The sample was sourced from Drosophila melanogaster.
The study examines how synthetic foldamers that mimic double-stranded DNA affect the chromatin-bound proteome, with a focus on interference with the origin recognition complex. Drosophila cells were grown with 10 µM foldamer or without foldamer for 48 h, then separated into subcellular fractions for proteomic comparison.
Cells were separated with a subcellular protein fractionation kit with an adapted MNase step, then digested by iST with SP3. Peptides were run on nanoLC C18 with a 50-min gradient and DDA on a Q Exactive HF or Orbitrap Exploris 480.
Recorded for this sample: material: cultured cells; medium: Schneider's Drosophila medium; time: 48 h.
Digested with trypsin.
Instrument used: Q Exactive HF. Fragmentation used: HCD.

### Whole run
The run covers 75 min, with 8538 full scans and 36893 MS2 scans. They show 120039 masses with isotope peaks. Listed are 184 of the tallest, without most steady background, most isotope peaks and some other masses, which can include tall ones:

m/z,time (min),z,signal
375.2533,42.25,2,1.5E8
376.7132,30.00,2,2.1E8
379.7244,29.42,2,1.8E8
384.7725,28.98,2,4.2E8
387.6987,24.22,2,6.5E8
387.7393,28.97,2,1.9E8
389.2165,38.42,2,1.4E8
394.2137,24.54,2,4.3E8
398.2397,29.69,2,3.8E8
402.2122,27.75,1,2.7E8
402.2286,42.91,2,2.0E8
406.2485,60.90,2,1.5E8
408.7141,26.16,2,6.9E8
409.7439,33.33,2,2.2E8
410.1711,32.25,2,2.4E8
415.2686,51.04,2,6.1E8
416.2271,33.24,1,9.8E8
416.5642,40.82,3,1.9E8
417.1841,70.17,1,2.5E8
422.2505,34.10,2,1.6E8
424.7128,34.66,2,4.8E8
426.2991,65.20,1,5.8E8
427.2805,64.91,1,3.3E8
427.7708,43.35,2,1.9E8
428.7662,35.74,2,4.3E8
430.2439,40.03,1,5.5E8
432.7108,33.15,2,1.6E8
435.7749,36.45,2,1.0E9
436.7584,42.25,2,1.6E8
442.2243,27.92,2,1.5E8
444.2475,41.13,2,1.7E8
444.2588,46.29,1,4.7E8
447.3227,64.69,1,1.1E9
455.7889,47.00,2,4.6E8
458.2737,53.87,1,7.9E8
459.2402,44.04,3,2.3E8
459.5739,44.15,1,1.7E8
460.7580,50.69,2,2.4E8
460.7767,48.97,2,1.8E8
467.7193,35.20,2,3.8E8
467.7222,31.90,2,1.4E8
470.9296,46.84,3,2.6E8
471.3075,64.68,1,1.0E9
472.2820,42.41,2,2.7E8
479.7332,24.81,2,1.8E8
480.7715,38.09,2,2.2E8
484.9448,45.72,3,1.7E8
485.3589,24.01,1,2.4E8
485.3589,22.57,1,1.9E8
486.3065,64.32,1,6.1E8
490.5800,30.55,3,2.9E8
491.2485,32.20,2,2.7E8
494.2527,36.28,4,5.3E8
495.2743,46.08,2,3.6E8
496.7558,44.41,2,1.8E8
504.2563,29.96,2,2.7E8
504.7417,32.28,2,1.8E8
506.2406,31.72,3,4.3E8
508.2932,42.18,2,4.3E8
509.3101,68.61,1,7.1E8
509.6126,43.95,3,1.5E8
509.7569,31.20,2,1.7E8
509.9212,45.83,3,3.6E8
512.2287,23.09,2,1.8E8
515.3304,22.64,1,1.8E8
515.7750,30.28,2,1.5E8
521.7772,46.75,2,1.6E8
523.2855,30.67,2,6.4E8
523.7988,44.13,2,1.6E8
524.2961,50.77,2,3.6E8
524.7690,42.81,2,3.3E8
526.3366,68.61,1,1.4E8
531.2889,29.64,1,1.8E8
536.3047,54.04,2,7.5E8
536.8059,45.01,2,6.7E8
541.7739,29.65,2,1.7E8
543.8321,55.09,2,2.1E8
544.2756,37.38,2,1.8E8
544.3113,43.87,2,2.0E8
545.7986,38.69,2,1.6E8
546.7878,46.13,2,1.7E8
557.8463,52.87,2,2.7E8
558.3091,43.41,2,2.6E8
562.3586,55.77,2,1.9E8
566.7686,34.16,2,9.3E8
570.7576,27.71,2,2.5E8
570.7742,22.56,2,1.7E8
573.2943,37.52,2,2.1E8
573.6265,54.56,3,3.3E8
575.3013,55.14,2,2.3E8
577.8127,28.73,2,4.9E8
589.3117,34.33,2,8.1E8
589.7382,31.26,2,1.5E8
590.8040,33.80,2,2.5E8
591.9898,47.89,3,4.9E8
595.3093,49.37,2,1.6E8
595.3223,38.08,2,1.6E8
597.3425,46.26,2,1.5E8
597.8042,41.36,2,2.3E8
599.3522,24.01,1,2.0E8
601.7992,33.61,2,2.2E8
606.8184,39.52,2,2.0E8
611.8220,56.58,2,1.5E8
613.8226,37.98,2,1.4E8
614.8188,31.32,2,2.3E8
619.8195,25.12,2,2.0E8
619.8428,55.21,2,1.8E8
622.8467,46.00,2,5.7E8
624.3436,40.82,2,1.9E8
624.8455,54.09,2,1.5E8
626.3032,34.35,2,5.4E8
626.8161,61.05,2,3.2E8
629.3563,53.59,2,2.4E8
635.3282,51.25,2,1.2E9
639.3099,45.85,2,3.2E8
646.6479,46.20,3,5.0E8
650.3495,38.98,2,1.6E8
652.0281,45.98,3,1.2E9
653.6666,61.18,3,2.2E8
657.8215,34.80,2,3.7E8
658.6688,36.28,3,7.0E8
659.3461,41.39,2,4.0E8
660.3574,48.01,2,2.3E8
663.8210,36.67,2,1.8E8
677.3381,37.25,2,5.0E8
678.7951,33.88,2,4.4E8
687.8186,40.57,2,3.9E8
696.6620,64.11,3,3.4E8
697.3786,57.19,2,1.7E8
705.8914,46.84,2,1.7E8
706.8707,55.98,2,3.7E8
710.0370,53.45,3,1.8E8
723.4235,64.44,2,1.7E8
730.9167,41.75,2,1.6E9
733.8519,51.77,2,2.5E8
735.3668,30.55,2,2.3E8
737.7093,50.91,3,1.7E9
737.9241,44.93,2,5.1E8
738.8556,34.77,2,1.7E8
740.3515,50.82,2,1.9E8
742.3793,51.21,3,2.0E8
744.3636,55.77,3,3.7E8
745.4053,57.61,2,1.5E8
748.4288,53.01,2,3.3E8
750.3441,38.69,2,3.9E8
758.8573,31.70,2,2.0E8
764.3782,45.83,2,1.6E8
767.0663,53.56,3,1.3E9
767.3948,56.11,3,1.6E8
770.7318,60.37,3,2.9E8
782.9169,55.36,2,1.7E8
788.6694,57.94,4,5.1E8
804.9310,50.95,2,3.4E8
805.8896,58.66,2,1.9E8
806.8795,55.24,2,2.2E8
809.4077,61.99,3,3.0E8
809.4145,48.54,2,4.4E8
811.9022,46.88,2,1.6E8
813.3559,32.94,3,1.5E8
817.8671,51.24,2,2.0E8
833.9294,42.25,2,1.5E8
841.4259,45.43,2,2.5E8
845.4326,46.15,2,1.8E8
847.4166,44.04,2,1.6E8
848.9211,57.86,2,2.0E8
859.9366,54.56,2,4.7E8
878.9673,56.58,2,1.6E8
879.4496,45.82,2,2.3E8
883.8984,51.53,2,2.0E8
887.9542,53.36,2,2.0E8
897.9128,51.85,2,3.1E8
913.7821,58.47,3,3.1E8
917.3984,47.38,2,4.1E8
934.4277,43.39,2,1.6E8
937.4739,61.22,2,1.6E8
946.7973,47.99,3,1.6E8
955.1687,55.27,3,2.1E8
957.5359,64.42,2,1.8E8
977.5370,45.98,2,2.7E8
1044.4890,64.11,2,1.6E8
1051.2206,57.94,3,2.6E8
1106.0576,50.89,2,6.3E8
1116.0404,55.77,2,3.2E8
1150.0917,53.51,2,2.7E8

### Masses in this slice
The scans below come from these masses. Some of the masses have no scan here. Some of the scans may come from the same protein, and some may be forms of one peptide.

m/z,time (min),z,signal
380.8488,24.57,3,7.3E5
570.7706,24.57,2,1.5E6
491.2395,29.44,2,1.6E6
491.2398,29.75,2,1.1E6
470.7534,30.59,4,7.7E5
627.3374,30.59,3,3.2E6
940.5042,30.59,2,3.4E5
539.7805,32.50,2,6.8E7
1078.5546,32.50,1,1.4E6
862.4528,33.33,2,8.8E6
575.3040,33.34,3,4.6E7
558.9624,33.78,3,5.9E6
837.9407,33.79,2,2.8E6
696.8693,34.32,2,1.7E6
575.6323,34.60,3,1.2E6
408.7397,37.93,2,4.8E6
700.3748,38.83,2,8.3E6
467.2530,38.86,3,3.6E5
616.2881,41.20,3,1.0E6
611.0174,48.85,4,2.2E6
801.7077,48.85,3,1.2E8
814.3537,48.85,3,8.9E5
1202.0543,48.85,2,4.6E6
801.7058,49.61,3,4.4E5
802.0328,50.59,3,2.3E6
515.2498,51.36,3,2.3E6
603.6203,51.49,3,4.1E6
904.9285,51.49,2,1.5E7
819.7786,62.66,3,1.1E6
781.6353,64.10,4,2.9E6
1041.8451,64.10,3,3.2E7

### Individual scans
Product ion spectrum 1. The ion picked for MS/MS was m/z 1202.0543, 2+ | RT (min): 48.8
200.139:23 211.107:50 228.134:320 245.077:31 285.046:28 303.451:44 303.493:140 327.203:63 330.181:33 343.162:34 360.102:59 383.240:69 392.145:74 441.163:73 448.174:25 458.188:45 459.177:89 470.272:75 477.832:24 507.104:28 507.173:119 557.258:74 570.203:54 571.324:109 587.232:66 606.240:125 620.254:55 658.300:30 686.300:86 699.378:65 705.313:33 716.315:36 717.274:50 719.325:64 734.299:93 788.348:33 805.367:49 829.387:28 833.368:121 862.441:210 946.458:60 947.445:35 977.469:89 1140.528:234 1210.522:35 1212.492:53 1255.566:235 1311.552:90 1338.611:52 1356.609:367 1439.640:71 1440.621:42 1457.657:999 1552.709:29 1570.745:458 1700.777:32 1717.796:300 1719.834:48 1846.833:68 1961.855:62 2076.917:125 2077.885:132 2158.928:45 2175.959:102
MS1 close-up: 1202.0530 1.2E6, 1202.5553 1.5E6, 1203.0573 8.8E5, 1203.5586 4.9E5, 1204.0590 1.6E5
Peak assignments:
  383.240 y3
  470.272 y4
  571.324 y5
  699.378 y6
  862.441 y7
  977.469 y8
  1140.528 y9
  1255.566 y10
  1356.609 y11
  1457.657 y12
  1570.745 y13
  1717.796 y14
  1846.833 y15
  1961.855 y16
  2076.917 y17
  2175.959 y18
  228.134 b2
  327.203 b3
  557.258 b5
  686.300 b6
  833.368 b7
  946.458 b8
  1338.611 y11-H2O
  1439.640 y12-H2O
  1440.621 y12-NH3
  1552.709 y13-H2O
  1700.777 y14-NH3
  2158.928 y18-NH3
  211.107 b2-NH3
  200.139 a2
  658.300 a6
  245.077 int(DE)
  343.162 int(QVD)
  360.102 int(DDE)
  392.145 int(DEF)
  458.188 int(QVDD)
  507.173 int(DDEF)
Top hit: VQVDDEFITTDYDYQTSHVK
Estimated probability: 99%
Also possible: nothing close

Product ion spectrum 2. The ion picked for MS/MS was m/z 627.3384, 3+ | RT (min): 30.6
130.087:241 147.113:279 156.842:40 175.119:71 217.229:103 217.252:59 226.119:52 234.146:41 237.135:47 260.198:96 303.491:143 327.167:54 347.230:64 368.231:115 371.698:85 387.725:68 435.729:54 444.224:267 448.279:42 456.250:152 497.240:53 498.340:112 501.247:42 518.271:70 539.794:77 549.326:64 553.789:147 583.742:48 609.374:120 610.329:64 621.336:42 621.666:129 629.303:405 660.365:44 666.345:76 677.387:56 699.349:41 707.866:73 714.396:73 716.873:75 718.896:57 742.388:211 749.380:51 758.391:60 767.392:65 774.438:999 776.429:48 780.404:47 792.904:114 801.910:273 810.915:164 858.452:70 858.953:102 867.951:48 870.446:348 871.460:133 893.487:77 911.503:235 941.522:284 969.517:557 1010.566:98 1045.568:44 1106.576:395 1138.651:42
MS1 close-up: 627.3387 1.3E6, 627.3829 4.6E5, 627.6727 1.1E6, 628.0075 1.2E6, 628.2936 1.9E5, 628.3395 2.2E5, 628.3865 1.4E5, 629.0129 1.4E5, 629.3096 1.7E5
Peak assignments:
  147.113 y1
  260.198 y2
  347.230 y3
  448.279 y4
  549.326 y5
  677.387 y6
  774.438 y7
  387.725 y7^2
  911.503 y8
  456.250 y8^2
  1010.566 y9
  718.896 y13^2
  444.224 b4
  501.247 b5
  629.303 b6
  742.388 b7
  371.698 b7^2
  870.446 b8
  435.729 b8^2
  969.517 b9
  1106.576 b10
  553.789 b10^2
  666.345 b12^2
  716.873 b13^2
  767.392 b14^2
  810.915 b15^2
  130.087 y1-NH3
  660.365 y6-NH3
  893.487 y8-H2O
  707.866 b13-H2O^2
  758.391 b14-H2O^2
  801.910 b15-H2O^2
  858.452 b16-H2O^2
  714.396 a7
  941.522 a9
  621.336 prec-H2O^3
  621.666 prec-NH3^3
  226.119 int(PQ)
  237.135 int(VH)
  327.167 int(PQT)
  858.953 b16-H2O^2+i
Top hit: RTADGQLQVHPQTTSLK
Estimated probability: 99%
Also possible: nothing close

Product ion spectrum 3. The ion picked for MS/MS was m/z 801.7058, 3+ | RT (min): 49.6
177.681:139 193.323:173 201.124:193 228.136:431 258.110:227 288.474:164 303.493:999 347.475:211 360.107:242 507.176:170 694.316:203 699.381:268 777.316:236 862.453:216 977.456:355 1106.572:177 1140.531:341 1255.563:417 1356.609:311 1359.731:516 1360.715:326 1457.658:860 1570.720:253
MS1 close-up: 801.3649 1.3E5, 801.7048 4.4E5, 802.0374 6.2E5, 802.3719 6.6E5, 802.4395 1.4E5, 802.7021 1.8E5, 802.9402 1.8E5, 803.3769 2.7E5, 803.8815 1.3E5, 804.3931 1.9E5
The same neutral mass as scan 1, at another charge. The peaks in common include scan 1's y6, y7, y8, y9, y10, y11, y12 and y13.
Peak assignments:
  699.381 y6
  862.453 y7
  977.456 y8
  1140.531 y9
  1255.563 y10
  1356.609 y11
  1457.658 y12
  1570.720 y13
  228.136 b2
  360.107 int(DDE)
  507.176 int(DDEF)
Top hit: VQVDDEFITTDYDYQTSHVK
Estimated probability: 90%
Also possible: nothing close

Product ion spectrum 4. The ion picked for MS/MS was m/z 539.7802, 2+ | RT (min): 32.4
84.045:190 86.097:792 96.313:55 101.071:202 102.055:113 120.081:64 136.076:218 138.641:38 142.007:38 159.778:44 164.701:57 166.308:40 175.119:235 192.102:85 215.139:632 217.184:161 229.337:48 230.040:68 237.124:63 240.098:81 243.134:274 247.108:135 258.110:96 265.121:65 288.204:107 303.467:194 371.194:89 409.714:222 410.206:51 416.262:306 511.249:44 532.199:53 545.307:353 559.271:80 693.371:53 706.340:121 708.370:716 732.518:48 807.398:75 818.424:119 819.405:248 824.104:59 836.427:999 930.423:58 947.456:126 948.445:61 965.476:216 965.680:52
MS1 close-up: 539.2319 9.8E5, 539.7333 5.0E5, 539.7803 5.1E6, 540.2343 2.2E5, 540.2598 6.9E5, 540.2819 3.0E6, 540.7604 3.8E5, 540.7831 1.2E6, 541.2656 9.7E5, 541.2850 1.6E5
Peak assignments:
  175.119 y1
  288.204 y2
  416.262 y3
  545.307 y4
  708.370 y5
  836.427 y6
  965.476 y7
  243.134 b2
  371.194 b3
  818.424 y6-H2O
  819.405 y6-NH3
  409.714 y6-H2O^2
  410.206 y6-NH3^2
  947.456 y7-H2O
  948.445 y7-NH3
  215.139 a2
  240.098 int(EQ-H2O)
  258.110 int(EQ)
  84.045 immonium E-H2O
  86.097 immonium L/I
  101.071 immonium Q
  102.055 immonium E
  136.076 immonium Y
Top hit: LEQYEQIR
Estimated probability: 99%
Also possible: nothing close

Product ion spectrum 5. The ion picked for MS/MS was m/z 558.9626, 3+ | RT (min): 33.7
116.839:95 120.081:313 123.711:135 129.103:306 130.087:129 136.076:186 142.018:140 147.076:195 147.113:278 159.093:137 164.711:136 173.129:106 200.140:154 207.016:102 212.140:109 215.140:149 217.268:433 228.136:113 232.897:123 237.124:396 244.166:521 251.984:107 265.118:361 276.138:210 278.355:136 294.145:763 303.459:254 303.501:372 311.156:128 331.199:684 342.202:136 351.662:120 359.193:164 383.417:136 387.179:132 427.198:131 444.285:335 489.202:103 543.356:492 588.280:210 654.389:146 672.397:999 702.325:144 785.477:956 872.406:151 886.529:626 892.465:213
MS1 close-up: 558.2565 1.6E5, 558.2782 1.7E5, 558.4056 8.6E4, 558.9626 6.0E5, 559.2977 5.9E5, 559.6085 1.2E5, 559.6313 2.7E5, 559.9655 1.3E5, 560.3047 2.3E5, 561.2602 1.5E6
Peak assignments:
  147.113 y1
  244.166 y2
  331.199 y3
  444.285 y4
  543.356 y5
  672.397 y6
  785.477 y7
  886.529 y8
  276.138 b2
  588.280 b5
  702.325 b6
  351.662 b6^2
  129.103 y1-H2O
  130.087 y1-NH3
  654.389 y6-H2O
  212.140 b2-CH4SO
  872.406 b8-H2O
  215.140 int(TL)
  342.202 int(LEV)
  427.198 int(PTNN)
Top hit: M[Oxidation]KPTNNSTLEVISPK
Estimated probability: 99%
Also possible: nothing close

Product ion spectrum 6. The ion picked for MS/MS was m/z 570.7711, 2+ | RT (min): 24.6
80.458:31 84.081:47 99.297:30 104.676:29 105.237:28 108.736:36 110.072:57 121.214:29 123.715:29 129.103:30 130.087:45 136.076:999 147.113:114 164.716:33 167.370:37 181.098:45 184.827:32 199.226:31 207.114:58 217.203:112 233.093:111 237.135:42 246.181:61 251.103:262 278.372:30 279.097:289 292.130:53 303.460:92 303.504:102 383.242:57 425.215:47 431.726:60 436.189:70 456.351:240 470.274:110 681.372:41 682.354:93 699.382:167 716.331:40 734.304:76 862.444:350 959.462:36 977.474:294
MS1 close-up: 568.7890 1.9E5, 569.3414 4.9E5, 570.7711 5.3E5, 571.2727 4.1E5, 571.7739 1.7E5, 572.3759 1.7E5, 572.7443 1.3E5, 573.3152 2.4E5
Relative to scan 1, the neutral mass is about 1262.57 Da lighter. The peaks in common include scan 1's y3, y4, y6, y7 and y8.
Peak assignments:
  147.113 y1
  246.181 y2
  383.242 y3
  470.274 y4
  699.382 y6
  862.444 y7
  431.726 y7^2
  977.474 y8
  279.097 b2
  129.103 y1-H2O
  130.087 y1-NH3
  681.372 y6-H2O
  682.354 y6-NH3
  959.462 y8-H2O
  251.103 a2
  237.135 int(HV)
  292.130 int(YQ)
  425.215 int(TSHV)
  84.081 immonium K-NH3
  110.072 immonium H
  136.076 immonium Y
Top hit: YDYQTSHVK
Estimated probability: 99%
Also possible: nothing close

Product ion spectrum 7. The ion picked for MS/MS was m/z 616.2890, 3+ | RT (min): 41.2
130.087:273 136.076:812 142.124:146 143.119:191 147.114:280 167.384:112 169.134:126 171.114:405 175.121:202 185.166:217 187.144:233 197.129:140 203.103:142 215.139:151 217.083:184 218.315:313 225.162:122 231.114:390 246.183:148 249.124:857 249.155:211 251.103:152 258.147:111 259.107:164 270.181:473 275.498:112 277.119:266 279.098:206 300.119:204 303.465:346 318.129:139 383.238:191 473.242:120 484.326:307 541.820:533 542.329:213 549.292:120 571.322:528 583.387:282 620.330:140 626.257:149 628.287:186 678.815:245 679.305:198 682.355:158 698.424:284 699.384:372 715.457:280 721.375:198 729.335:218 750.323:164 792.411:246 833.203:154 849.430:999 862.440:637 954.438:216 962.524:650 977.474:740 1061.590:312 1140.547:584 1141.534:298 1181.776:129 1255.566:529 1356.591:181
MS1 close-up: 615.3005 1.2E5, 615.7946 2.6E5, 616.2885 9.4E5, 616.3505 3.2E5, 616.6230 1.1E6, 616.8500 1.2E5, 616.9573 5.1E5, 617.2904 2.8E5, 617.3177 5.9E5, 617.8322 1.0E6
Relative to scan 1, the neutral mass is about 556.25 Da lighter. Recurring here: scan 1's y3, y5, y6, y7, y8, y9 and y10. Shifted by that mass: that scan's b7 to 277.119 (b2 here).
Peak assignments:
  147.114 y1
  246.183 y2
  383.238 y3
  571.322 y5
  699.384 y6
  862.440 y7
  977.474 y8
  1140.547 y9
  1255.566 y10
  628.287 y10^2
  678.815 y11^2
  729.335 y12^2
  277.119 b2
  130.087 y1-NH3
  682.355 y6-NH3
  259.107 b2-H2O
  473.242 b4-H2O
  249.124 a2
  187.144 int(IT-CO)
  197.129 int(IT-H2O)
  203.103 int(TT)
  215.139 int(IT)
  217.083 int(TD)
  251.103 int(DY-CO)
  279.098 int(DY)
  300.119 int(TTD-H2O)
  318.129 int(TTD)
  136.076 immonium Y
Top hit: EFITTDYDYQTSHVK
Estimated probability: 99%
Also possible: nothing close

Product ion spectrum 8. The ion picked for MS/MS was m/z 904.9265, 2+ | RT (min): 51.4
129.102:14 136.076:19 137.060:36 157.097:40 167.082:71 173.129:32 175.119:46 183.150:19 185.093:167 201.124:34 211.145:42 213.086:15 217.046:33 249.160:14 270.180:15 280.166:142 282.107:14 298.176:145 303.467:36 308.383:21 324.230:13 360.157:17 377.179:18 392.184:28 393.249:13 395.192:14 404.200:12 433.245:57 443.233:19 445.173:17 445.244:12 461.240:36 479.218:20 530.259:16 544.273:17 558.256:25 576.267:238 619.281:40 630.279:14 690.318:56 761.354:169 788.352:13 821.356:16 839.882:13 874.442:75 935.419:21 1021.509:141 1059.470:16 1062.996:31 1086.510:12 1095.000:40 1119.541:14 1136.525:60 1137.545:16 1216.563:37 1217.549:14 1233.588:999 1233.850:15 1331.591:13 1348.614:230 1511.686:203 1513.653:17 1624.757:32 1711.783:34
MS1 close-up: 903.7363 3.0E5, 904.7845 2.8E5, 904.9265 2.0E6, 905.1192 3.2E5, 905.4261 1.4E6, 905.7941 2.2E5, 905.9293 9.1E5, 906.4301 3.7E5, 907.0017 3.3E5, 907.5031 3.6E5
Peak assignments:
  175.119 y1
  377.179 y3
  619.281 y5
  690.318 y6
  761.354 y7
  874.442 y8
  1021.509 y9
  1136.525 y10
  1233.588 y11
  1348.614 y12
  1511.686 y13
  1624.757 y14
  1711.783 y15
  185.093 b2
  298.176 b3
  461.240 b4
  576.267 b5
  788.352 b7
  935.419 b8
  1119.541 b10
  360.157 y3-NH3
  1216.563 y11-NH3
  1331.591 y12-NH3
  167.082 b2-H2O
  280.166 b3-H2O
  443.233 b4-H2O
  558.256 b5-H2O
  157.097 a2
  270.180 a3
  433.245 a4
  173.129 int(SI-CO)
  201.124 int(SI)
  213.086 int(DP)
  392.184 int(IYD)
  479.218 int(SIYD)
  136.076 immonium Y
Top hit: PSIYDPDFIAANQSDR
Estimated probability: 99%
Also possible: nothing close

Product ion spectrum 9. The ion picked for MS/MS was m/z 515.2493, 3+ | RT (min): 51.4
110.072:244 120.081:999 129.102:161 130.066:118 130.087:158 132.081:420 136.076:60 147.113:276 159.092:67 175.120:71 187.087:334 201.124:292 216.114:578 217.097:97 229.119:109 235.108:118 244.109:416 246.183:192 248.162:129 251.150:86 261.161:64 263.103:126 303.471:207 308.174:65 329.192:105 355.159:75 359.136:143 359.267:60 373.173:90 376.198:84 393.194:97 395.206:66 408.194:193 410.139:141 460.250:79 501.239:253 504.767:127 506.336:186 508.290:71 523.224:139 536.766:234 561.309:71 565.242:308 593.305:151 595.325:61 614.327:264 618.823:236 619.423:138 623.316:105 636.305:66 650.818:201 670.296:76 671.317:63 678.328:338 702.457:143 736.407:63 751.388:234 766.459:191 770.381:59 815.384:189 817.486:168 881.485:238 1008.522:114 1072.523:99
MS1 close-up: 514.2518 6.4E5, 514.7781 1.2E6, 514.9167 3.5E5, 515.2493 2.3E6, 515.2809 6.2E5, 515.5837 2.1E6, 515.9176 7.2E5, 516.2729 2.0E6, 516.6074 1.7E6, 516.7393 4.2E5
Peak assignments:
  175.120 y1
  393.194 y3
  565.242 y5
  678.328 y6
  815.384 y7
  408.194 y7^2
  1072.523 y10
  536.766 y10^2
  593.305 y11^2
  650.818 y12^2
  244.109 b2
  359.136 b3
  329.192 y3-CH4SO
  501.239 y5-CH4SO
  614.327 y6-CH4SO
  751.388 y7-CH4SO
  376.198 y7-CH4SO^2
  1008.522 y10-CH4SO
  504.767 y10-CH4SO^2
  561.309 y11-CH4SO^2
  618.823 y12-CH4SO^2
  216.114 a2
  308.174 int(GLH)
  373.173 int(DISG)
  395.206 int(SGLH)
  110.072 immonium H
  159.092 immonium W
Top hit: GWDISGLHLGDAM[Oxidation]R
Estimated probability: 99%
Also possible: nothing close

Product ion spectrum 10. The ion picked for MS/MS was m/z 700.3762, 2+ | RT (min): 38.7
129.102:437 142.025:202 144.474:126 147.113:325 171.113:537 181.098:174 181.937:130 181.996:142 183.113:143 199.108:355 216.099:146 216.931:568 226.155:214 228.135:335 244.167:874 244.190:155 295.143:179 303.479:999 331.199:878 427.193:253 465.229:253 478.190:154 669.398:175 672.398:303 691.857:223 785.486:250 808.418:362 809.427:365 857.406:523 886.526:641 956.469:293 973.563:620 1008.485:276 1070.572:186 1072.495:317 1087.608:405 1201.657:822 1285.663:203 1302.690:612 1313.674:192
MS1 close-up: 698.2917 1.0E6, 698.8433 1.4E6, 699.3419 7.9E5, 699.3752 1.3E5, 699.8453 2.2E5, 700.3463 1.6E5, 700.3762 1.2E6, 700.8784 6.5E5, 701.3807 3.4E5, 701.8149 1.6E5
Relative to scan 5, the neutral mass is about 275.13 Da lighter. The peaks in common include scan 5's y1, y2, y3, y6, y7 and y8. Moved by the same mass: scan 5's b6 to 427.193 (b4 here).
Peak assignments:
  147.113 y1
  244.167 y2
  331.199 y3
  672.398 y6
  785.486 y7
  886.526 y8
  973.563 y9
  1087.608 y10
  1201.657 y11
  1302.690 y12
  199.108 b2
  427.193 b4
  857.406 b8
  956.469 b9
  129.102 y1-H2O
  226.155 y2-H2O
  1070.572 y10-NH3
  1285.663 y12-NH3
  181.098 b2-H2O
  295.143 b3-H2O
  171.113 a2
  691.857 prec-NH3^2
  216.099 int(TN)
Top hit: PTNNSTLEVISPK
Estimated probability: 99%
Also possible: nothing close

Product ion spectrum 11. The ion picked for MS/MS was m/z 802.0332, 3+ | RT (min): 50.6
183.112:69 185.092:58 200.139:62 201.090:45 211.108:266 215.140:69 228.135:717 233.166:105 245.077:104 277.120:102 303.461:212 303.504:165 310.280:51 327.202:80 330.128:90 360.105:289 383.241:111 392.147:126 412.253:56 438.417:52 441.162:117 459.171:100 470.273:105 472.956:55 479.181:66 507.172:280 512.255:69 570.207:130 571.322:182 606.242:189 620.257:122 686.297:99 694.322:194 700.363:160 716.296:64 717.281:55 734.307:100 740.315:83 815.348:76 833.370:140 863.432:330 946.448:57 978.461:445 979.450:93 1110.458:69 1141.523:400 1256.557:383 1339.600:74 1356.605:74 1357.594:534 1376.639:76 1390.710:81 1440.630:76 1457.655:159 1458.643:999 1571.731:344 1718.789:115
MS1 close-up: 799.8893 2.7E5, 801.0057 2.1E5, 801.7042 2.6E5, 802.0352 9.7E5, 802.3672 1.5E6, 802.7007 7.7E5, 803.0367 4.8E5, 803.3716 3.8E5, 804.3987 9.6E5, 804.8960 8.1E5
Relative to scan 3, the neutral mass is about 0.98 Da heavier. The peaks in common include scan 3's b2. Moved by the same mass: that scan's y6 to 700.363, y7 to 863.432, y8 to 978.461, y9 to 1141.523, y10 to 1256.557.
Peak assignments:
  383.241 y3
  470.273 y4
  571.322 y5
  700.363 y6
  863.432 y7
  978.461 y8
  1141.523 y9
  1256.557 y10
  1357.594 y11
  1458.643 y12
  1571.731 y13
  1718.789 y14
  228.135 b2
  327.202 b3
  686.297 b6
  833.370 b7
  946.448 b8
  620.257 y10-NH3^2
  1339.600 y11-H2O
  1440.630 y12-H2O
  211.108 b2-NH3
  815.348 b7-H2O
  200.139 a2
  215.140 int(IT)
  245.077 int(DE)
  277.120 int(EF)
  330.128 int(VDD)
  360.105 int(DDE)
  392.147 int(DEF)
  459.171 int(VDDE)
  507.172 int(DDEF)
Top hit: VQVDDEFITTDYDYQ[Deamidated]TSHVK
Estimated probability: 99%
Also possible: nothing close

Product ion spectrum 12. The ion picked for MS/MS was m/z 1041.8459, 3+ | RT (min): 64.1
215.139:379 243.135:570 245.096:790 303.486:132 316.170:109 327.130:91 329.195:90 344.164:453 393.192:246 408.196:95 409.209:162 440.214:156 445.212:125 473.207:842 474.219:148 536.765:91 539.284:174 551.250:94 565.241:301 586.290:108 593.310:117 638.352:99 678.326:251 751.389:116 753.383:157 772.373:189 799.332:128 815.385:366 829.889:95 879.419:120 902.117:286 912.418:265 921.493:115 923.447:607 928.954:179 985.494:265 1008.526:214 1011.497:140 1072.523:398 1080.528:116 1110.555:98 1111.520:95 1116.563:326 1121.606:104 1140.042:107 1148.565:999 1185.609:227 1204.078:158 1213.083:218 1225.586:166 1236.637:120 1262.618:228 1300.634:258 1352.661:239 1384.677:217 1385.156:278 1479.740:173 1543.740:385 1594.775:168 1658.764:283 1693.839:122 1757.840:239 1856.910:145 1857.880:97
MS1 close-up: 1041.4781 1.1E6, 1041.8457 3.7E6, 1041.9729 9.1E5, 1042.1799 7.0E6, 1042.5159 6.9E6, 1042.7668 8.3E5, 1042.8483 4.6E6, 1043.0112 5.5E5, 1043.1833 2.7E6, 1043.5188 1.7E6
Peak assignments:
  393.192 y3
  565.241 y5
  678.326 y6
  815.385 y7
  408.196 y7^2
  985.494 y9
  1072.523 y10
  536.765 y10^2
  1185.609 y11
  593.310 y11^2
  1300.634 y12
  1543.740 y14
  772.373 y14^2
  1658.764 y15
  829.889 y15^2
  1757.840 y16
  879.419 y16^2
  243.135 b2
  329.195 y3-CH4SO
  751.389 y7-CH4SO
  921.493 y9-CH4SO
  1008.526 y10-CH4SO
  1121.606 y11-CH4SO
  1236.637 y12-CH4SO
  1479.740 y14-CH4SO
  1594.775 y15-CH4SO
  1693.839 y16-CH4SO
  215.139 a2
Top hit: ELLPMVEPDN[Deamidated]IIVDGWDISGLHLGDAM[Oxidation]R picked at isotope +1
Estimated probability: 80%
Also possible: ELLPMVEPDNIIVDGWDISGLHLGDAM[Oxidation]R picked at isotope +2 (prob. 5%)

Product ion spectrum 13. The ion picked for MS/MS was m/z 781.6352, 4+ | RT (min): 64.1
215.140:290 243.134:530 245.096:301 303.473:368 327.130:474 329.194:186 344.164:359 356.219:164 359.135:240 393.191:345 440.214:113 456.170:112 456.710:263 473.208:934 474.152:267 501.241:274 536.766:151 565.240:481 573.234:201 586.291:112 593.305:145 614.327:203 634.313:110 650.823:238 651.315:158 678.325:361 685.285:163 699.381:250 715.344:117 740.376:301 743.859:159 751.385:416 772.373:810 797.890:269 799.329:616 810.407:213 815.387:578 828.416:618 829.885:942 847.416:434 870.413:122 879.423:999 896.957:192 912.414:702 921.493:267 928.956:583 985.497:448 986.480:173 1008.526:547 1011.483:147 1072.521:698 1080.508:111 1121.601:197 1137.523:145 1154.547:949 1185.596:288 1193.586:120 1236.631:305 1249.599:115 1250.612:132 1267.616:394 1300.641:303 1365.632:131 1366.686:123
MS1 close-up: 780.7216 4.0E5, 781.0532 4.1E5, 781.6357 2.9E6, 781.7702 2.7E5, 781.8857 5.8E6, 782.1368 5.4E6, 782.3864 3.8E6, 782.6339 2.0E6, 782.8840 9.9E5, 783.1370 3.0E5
Peak assignments:
  393.191 y3
  565.240 y5
  678.325 y6
  815.387 y7
  985.497 y9
  1072.521 y10
  536.766 y10^2
  1185.596 y11
  593.305 y11^2
  1300.641 y12
  650.823 y12^2
  743.859 y13^2
  772.373 y14^2
  829.885 y15^2
  879.423 y16^2
  243.134 b2
  356.219 b3
  329.194 y3-CH4SO
  501.241 y5-CH4SO
  614.327 y6-CH4SO
  751.385 y7-CH4SO
  921.493 y9-CH4SO
  1008.526 y10-CH4SO
  1236.631 y12-CH4SO
  740.376 y14-CH4SO^2
  797.890 y15-CH4SO^2
  847.416 y16-CH4SO^2
  870.413 y16-H2O^2
  215.140 a2
  359.135 int(DGW)
Top hit: ELLPMVEPDN[Deamidated]IIVDGWDISGLHLGDAM[Oxidation]R picked at isotope +1
Estimated probability: 85%
Also possible: nothing close

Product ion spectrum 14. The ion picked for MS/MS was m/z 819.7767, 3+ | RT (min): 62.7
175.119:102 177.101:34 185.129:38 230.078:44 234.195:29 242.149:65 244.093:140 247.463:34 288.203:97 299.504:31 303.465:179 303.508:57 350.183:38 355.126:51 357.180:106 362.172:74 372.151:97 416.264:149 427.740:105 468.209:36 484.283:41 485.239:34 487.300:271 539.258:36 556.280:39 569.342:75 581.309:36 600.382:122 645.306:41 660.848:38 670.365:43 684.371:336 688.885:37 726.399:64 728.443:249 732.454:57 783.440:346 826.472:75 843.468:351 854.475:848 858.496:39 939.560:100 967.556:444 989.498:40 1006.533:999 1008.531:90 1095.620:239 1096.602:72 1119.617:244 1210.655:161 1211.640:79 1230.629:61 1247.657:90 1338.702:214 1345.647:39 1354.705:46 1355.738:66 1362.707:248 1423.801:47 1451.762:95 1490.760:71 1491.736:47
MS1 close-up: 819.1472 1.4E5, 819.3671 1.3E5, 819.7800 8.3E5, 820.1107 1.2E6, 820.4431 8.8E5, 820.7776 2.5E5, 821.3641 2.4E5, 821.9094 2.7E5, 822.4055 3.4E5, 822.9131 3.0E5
Peak assignments:
  175.119 y1
  288.203 y2
  416.264 y3
  487.300 y4
  600.382 y5
  728.443 y6
  843.468 y7
  1006.533 y8
  1119.617 y9
  1362.707 y11
  1490.760 y12
  569.342 b5
  684.371 b6
  783.440 b7
  854.475 b8
  427.740 b8^2
  967.556 b9
  484.283 b9^2
  1095.620 b10
  1210.655 b11
  1338.702 b12
  726.399 b13^2
  989.498 y8-NH3
  660.848 b12-H2O^2
  939.560 a9
  185.129 int(AL)
  242.149 int(LQ)
  244.093 int(QD)
  357.180 int(LQD)
  372.151 int(QDQ)
  485.239 int(LQDQ)
Top hit: RAEVLDVALQDQIYDQLAQLR
Estimated probability: 99%
Also possible: nothing close

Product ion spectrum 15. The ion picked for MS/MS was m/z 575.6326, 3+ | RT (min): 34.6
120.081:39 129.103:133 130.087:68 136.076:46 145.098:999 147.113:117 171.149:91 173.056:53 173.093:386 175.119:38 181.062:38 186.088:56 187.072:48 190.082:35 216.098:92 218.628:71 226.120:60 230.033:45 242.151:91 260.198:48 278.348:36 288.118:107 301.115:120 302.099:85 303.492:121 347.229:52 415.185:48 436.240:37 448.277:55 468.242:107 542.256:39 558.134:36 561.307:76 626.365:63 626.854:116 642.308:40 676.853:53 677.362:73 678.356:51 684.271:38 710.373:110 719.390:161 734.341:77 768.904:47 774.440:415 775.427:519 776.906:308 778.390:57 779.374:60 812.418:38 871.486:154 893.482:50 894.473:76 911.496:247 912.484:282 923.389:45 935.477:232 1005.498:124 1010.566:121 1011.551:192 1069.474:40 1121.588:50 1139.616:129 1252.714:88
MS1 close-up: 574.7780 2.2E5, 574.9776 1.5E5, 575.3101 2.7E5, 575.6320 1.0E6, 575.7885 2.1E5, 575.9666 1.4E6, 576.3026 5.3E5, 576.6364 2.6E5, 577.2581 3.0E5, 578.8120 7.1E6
Compared with scan 2, the neutral mass is about 155.12 Da lighter. Recurring here: scan 2's y1, y2, y3, y4, y7, y8 and y9.
Peak assignments:
  147.113 y1
  260.198 y2
  347.229 y3
  448.277 y4
  774.440 y7
  911.496 y8
  1010.566 y9
  1139.616 y10
  626.854 y11^2
  719.390 y13^2
  776.906 y14^2
  812.418 y15^2
  173.093 b2
  288.118 b3
  129.103 y1-H2O
  130.087 y1-NH3
  893.482 y8-H2O
  894.473 y8-NH3
  1121.588 y10-H2O
  561.307 y10-H2O^2
  145.098 a2
  173.056 int(DG)
  186.088 int(GQ)
  187.072 int(AD)
  226.120 int(PQ)
  242.151 int(QL)
  301.115 int(DGQ)
Top hit: TADGQLQ[Deamidated]VHPQTTSLK
Estimated probability: 70%
Also possible: TADGQLQVHPQ[Deamidated]TTSLK (prob. 25%)

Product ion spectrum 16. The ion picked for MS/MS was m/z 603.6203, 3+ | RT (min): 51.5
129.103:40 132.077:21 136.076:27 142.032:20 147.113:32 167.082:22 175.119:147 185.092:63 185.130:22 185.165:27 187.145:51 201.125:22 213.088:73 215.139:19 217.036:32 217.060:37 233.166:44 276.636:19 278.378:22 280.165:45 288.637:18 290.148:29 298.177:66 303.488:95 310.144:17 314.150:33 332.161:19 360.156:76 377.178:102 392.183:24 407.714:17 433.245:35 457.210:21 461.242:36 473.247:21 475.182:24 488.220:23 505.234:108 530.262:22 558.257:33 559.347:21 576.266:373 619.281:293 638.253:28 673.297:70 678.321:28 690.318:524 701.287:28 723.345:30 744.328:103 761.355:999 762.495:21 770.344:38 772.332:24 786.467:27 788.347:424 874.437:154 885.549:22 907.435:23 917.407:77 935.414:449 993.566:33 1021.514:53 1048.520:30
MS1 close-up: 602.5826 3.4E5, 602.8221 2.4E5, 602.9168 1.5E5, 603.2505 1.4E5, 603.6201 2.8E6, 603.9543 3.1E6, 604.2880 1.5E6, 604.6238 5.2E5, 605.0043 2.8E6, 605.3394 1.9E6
Same neutral mass as scan 8, in a different charge state and at about the same time. Recurring here: scan 8's b8, y1, y3, y5, y6, y7, y8 and y9.
Peak assignments:
  175.119 y1
  290.148 y2
  377.178 y3
  505.234 y4
  619.281 y5
  310.144 y5^2
  690.318 y6
  761.355 y7
  874.437 y8
  1021.514 y9
  185.092 b2
  298.177 b3
  461.242 b4
  576.266 b5
  788.347 b7
  935.414 b8
  360.156 y3-NH3
  673.297 y6-NH3
  744.328 y7-NH3
  167.082 b2-H2O
  280.165 b3-H2O
  558.257 b5-H2O
  770.344 b7-H2O
  917.407 b8-H2O
  433.245 a4
  185.130 int(IA)
  201.125 int(SI)
  213.088 int(DP)
  392.183 int(IYD)
  475.182 int(DPDF)
  136.076 immonium Y
Top hit: PSIYDPDFIAANQSDR
Estimated probability: 99%
Also possible: nothing close

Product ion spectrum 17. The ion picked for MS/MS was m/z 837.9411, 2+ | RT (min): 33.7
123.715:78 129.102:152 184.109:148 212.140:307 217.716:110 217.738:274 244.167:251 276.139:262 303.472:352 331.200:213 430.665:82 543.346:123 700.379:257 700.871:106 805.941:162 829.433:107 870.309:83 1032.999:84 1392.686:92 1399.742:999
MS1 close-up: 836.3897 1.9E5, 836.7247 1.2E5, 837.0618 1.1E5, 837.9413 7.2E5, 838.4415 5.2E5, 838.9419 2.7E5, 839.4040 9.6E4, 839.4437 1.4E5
The same neutral mass as scan 5, in a different charge state and at about the same time. The peaks in common include that scan's b2, y2, y3 and y5.
Peak assignments:
  244.167 y2
  331.200 y3
  543.346 y5
  1399.742 y13
  700.379 y13^2
  276.139 b2
  129.102 y1-H2O
  212.140 b2-CH4SO
  805.941 prec-CH4SO^2
  829.433 prec-NH3^2
Top hit: M[Oxidation]KPTNNSTLEVISPK
Estimated probability: 90%
Also possible: nothing close

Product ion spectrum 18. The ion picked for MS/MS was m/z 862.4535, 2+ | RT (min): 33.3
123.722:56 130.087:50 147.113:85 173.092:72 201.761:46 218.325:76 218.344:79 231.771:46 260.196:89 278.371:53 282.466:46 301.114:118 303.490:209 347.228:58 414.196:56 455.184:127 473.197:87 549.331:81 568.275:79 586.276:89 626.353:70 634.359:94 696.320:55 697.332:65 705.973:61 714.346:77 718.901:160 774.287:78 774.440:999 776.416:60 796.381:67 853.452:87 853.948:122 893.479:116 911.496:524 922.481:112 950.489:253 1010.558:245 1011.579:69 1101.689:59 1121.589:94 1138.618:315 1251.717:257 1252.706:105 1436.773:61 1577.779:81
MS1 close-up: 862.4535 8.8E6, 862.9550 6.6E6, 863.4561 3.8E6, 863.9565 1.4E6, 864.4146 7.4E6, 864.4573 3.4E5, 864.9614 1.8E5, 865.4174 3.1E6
Compared with scan 2, the neutral mass is about 156.10 Da lighter. The peaks in common include that scan's y1, y2, y3, y5, y7, y8, y9 and y13^2. Shifted by that mass: scan 2's b6 to 473.197 (b5 here), b7 to 586.276 (b6 here), b8 to 714.346 (b7 here).
Peak assignments:
  147.113 y1
  260.196 y2
  347.228 y3
  549.331 y5
  774.440 y7
  911.496 y8
  1010.558 y9
  1138.618 y10
  1251.717 y11
  626.353 y11^2
  1436.773 y13
  718.901 y13^2
  776.416 y14^2
  173.092 b2
  473.197 b5
  586.276 b6
  714.346 b7
  1577.779 b15
  130.087 y1-NH3
  893.479 y8-H2O
  1121.589 y10-NH3
  455.184 b5-H2O
  568.275 b6-H2O
  696.320 b7-H2O
  796.381 b8-NH3
  853.452 prec-H2O^2
  853.948 prec-NH3^2
  301.114 int(DGQ)
  414.196 int(DGQL)
Top hit: TADGQLQVHPQTTSLK
Estimated probability: 99%
Also possible: nothing close

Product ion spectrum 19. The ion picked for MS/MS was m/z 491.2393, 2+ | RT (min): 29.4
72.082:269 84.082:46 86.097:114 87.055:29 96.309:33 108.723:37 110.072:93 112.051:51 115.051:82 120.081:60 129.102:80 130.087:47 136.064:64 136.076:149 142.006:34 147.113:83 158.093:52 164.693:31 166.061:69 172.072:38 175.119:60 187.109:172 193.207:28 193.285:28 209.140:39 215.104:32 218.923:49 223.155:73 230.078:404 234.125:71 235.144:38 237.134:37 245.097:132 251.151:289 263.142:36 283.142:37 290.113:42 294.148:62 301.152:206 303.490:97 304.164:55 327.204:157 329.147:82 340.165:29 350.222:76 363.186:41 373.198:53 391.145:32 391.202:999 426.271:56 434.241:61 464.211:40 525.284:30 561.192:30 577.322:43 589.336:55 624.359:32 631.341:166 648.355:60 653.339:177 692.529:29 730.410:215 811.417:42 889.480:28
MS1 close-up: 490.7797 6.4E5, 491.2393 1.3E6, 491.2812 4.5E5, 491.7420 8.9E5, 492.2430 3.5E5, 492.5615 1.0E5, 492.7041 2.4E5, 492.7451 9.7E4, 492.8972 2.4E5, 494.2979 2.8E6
Peak assignments:
  147.113 y1
  294.148 y2
  391.202 y3
  653.339 y5
  115.051 b2
  230.078 b3
  329.147 b4
  129.102 y1-H2O
  130.087 y1-NH3
  327.204 y3-CH4SO
  426.271 y4-CH4SO
  589.336 y5-CH4SO
  87.055 a2
  301.152 a4
  72.082 immonium V
  84.082 immonium K-NH3
  136.076 immonium Y
Top hit: GGDVYVPM[Oxidation]K
Estimated probability: 99%
Also possible: nothing close

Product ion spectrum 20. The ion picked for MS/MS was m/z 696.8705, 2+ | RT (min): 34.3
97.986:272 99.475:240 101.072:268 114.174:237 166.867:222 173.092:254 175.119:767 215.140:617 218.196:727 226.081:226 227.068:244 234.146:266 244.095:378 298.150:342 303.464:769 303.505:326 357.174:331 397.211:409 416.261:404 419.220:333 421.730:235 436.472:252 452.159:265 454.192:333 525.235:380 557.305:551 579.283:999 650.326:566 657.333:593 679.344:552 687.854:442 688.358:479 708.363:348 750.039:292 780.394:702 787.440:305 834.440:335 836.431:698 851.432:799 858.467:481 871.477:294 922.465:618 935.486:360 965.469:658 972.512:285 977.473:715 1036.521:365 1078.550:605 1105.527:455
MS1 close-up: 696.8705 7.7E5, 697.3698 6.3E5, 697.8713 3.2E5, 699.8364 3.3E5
Compared with scan 4, this peptide measures about 314.18 Da heavier. The peaks in common include scan 4's y1, y3, y5, y6 and y7. Shifted by that mass: that scan's b2 to 557.305 (b5 here).
Peak assignments:
  175.119 y1
  416.261 y3
  708.363 y5
  836.431 y6
  965.469 y7
  1078.550 y8
  557.305 b5
  977.473 b8
  1105.527 b9
  298.150 b3-NH3
  687.854 prec-H2O^2
  688.358 prec-NH3^2
  101.072 immonium Q
Top hit: GTRLEQYEQIR
Estimated probability: 90%
Also possible: nothing close

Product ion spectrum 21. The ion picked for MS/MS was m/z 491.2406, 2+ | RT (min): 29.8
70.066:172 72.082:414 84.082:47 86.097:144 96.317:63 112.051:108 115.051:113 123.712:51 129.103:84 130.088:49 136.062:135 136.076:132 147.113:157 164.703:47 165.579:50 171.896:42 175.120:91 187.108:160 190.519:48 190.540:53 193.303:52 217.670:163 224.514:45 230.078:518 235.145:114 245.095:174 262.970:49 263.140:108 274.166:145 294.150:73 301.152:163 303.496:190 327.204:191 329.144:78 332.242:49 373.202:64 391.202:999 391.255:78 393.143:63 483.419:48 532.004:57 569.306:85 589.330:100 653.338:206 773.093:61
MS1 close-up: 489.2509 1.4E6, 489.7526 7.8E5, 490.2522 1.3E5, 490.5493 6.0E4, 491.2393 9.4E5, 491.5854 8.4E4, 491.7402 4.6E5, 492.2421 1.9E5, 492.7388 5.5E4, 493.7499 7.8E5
Same precursor as scan 19 and at about the same time. The peaks in common include that scan's b2, b3, b4, y1, y2, y3 and y5.
Peak assignments:
  147.113 y1
  294.150 y2
  391.202 y3
  653.338 y5
  115.051 b2
  230.078 b3
  329.144 b4
  129.103 y1-H2O
  130.088 y1-NH3
  327.204 y3-CH4SO
  301.152 a4
  235.145 int(VY-CO)
  245.095 int(PM[Oxidation])
  263.140 int(VY)
  70.066 immonium P
  72.082 immonium V
  84.082 immonium K-NH3
  136.076 immonium Y
Top hit: GGDVYVPM[Oxidation]K
Estimated probability: 99%
Also possible: nothing close

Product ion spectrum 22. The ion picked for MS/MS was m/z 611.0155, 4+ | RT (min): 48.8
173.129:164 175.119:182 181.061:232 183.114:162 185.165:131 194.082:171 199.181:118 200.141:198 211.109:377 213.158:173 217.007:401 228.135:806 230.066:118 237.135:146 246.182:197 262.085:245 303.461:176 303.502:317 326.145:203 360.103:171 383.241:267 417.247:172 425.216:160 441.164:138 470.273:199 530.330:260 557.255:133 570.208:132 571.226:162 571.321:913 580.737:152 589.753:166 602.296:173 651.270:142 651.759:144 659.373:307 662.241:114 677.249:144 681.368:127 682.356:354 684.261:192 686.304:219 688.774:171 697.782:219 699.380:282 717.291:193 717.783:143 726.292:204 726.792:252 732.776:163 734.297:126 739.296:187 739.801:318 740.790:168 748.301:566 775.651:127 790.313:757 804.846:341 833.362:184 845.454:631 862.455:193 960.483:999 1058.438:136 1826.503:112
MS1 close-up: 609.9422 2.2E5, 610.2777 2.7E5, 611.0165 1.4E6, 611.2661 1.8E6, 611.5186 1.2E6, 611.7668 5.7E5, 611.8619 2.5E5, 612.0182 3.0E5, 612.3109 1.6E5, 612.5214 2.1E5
Compared with scan 1, the neutral mass is about 37.94 Da heavier. Recurring here: that scan's b2, b5, b6, b7, y3, y4, y5 and y6.
Peak assignments:
  246.182 y2
  383.241 y3
  470.273 y4
  571.321 y5
  699.380 y6
  697.782 y11^2
  748.301 y12^2
  804.846 y13^2
  228.135 b2
  557.255 b5
  686.304 b6
  833.362 b7
  681.368 y6-H2O
  682.356 y6-NH3
  580.737 y9-H2O^2
  688.774 y11-H2O^2
  739.296 y12-H2O^2
  739.801 y12-NH3^2
  211.109 b2-NH3
  200.141 a2
  237.135 int(HV)
  326.145 int(TSH)
  360.103 int(DDE)
  425.216 int(TSHV)
Top hit: VQVDDEFITTDYDYQTSHVK with a calcium ion in place of two protons (+37.947 Da); the site is not settled
Estimated probability: 90%
Also possible: nothing close

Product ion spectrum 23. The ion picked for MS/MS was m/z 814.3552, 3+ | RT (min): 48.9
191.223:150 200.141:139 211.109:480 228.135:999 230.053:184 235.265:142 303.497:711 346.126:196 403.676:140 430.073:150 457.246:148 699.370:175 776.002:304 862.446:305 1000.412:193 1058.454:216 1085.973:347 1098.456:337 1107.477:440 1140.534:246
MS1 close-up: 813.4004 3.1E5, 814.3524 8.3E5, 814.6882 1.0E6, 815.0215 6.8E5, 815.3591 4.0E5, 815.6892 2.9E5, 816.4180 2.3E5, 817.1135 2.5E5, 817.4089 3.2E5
Peak assignments:
  699.370 y6
  862.446 y7
  1140.534 y9
  1000.412 y16^2
  1107.477 y18^2
  228.135 b2
  1098.456 b18^2
  211.109 b2-NH3
  200.141 a2
Top hit: VQVDDEFITTDYDYQTSHVK, carrying a calcium ion in place of two protons (+37.947 Da) at an undetermined site
Estimated probability: 40%
Also possible: nothing close

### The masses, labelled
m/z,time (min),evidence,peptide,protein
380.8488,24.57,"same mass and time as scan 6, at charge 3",YDYQTSHVK,Inos
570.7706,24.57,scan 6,YDYQTSHVK,Inos
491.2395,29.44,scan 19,GGDVYVPM[Oxidation]K,Inos
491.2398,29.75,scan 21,GGDVYVPM[Oxidation]K,Inos
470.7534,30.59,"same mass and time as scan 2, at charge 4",RTADGQLQVHPQTTSLK,Inos
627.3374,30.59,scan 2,RTADGQLQVHPQTTSLK,Inos
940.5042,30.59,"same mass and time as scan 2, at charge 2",RTADGQLQVHPQTTSLK,Inos
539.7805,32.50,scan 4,LEQYEQIR,Inos
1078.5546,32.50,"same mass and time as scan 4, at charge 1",LEQYEQIR,Inos
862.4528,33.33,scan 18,TADGQLQVHPQTTSLK,Inos
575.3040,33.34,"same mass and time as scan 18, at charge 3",TADGQLQVHPQTTSLK,Inos
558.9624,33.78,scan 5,M[Oxidation]KPTNNSTLEVISPK,Inos
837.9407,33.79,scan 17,M[Oxidation]KPTNNSTLEVISPK,Inos
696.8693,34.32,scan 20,GTRLEQYEQIR,Inos
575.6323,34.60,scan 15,TADGQLQ[Deamidated]VHPQTTSLK (site uncertain),Inos
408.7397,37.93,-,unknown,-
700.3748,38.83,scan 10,PTNNSTLEVISPK,Inos
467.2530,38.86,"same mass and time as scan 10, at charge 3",PTNNSTLEVISPK,Inos
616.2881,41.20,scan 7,EFITTDYDYQTSHVK,Inos
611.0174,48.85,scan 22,VQVDDEFITTDYDYQTSHVK with a calcium ion in place of two protons (+37.947 Da) (unlocalised),Inos
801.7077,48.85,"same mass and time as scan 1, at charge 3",VQVDDEFITTDYDYQTSHVK,Inos
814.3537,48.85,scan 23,"VQVDDEFITTDYDYQTSHVK, carrying a calcium ion in place of two protons (+37.947 Da) at an undetermined site (only a guess)","Inos, if the peptide is right"
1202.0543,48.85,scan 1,VQVDDEFITTDYDYQTSHVK,Inos
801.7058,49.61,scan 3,VQVDDEFITTDYDYQTSHVK,Inos
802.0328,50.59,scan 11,VQVDDEFITTDYDYQ[Deamidated]TSHVK,Inos
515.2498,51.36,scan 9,GWDISGLHLGDAM[Oxidation]R,Inos
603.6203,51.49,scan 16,PSIYDPDFIAANQSDR,Inos
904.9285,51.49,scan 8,PSIYDPDFIAANQSDR,Inos
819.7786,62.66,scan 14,RAEVLDVALQDQIYDQLAQLR,Inos
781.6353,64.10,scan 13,ELLPMVEPDN[Deamidated]IIVDGWDISGLHLGDAM[Oxidation]R picked at isotope +1,Inos
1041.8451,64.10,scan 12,ELLPMVEPDN[Deamidated]IIVDGWDISGLHLGDAM[Oxidation]R picked at isotope +1 (uncertain),Inos

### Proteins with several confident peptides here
- Scans 1, 2, 3, 4, 5, 6, 7, 8, 9, 10, 11, 12, 13, 14, 15, 16, 17, 18, 19, 20, 21 and 22: 14 peptides of Inositol-3-phosphate synthase (Inos, O97477). These scans cover residues 1-52, 119-176, 179-194 and 201-211 of its 565 residues. Scan 23 may belong here too.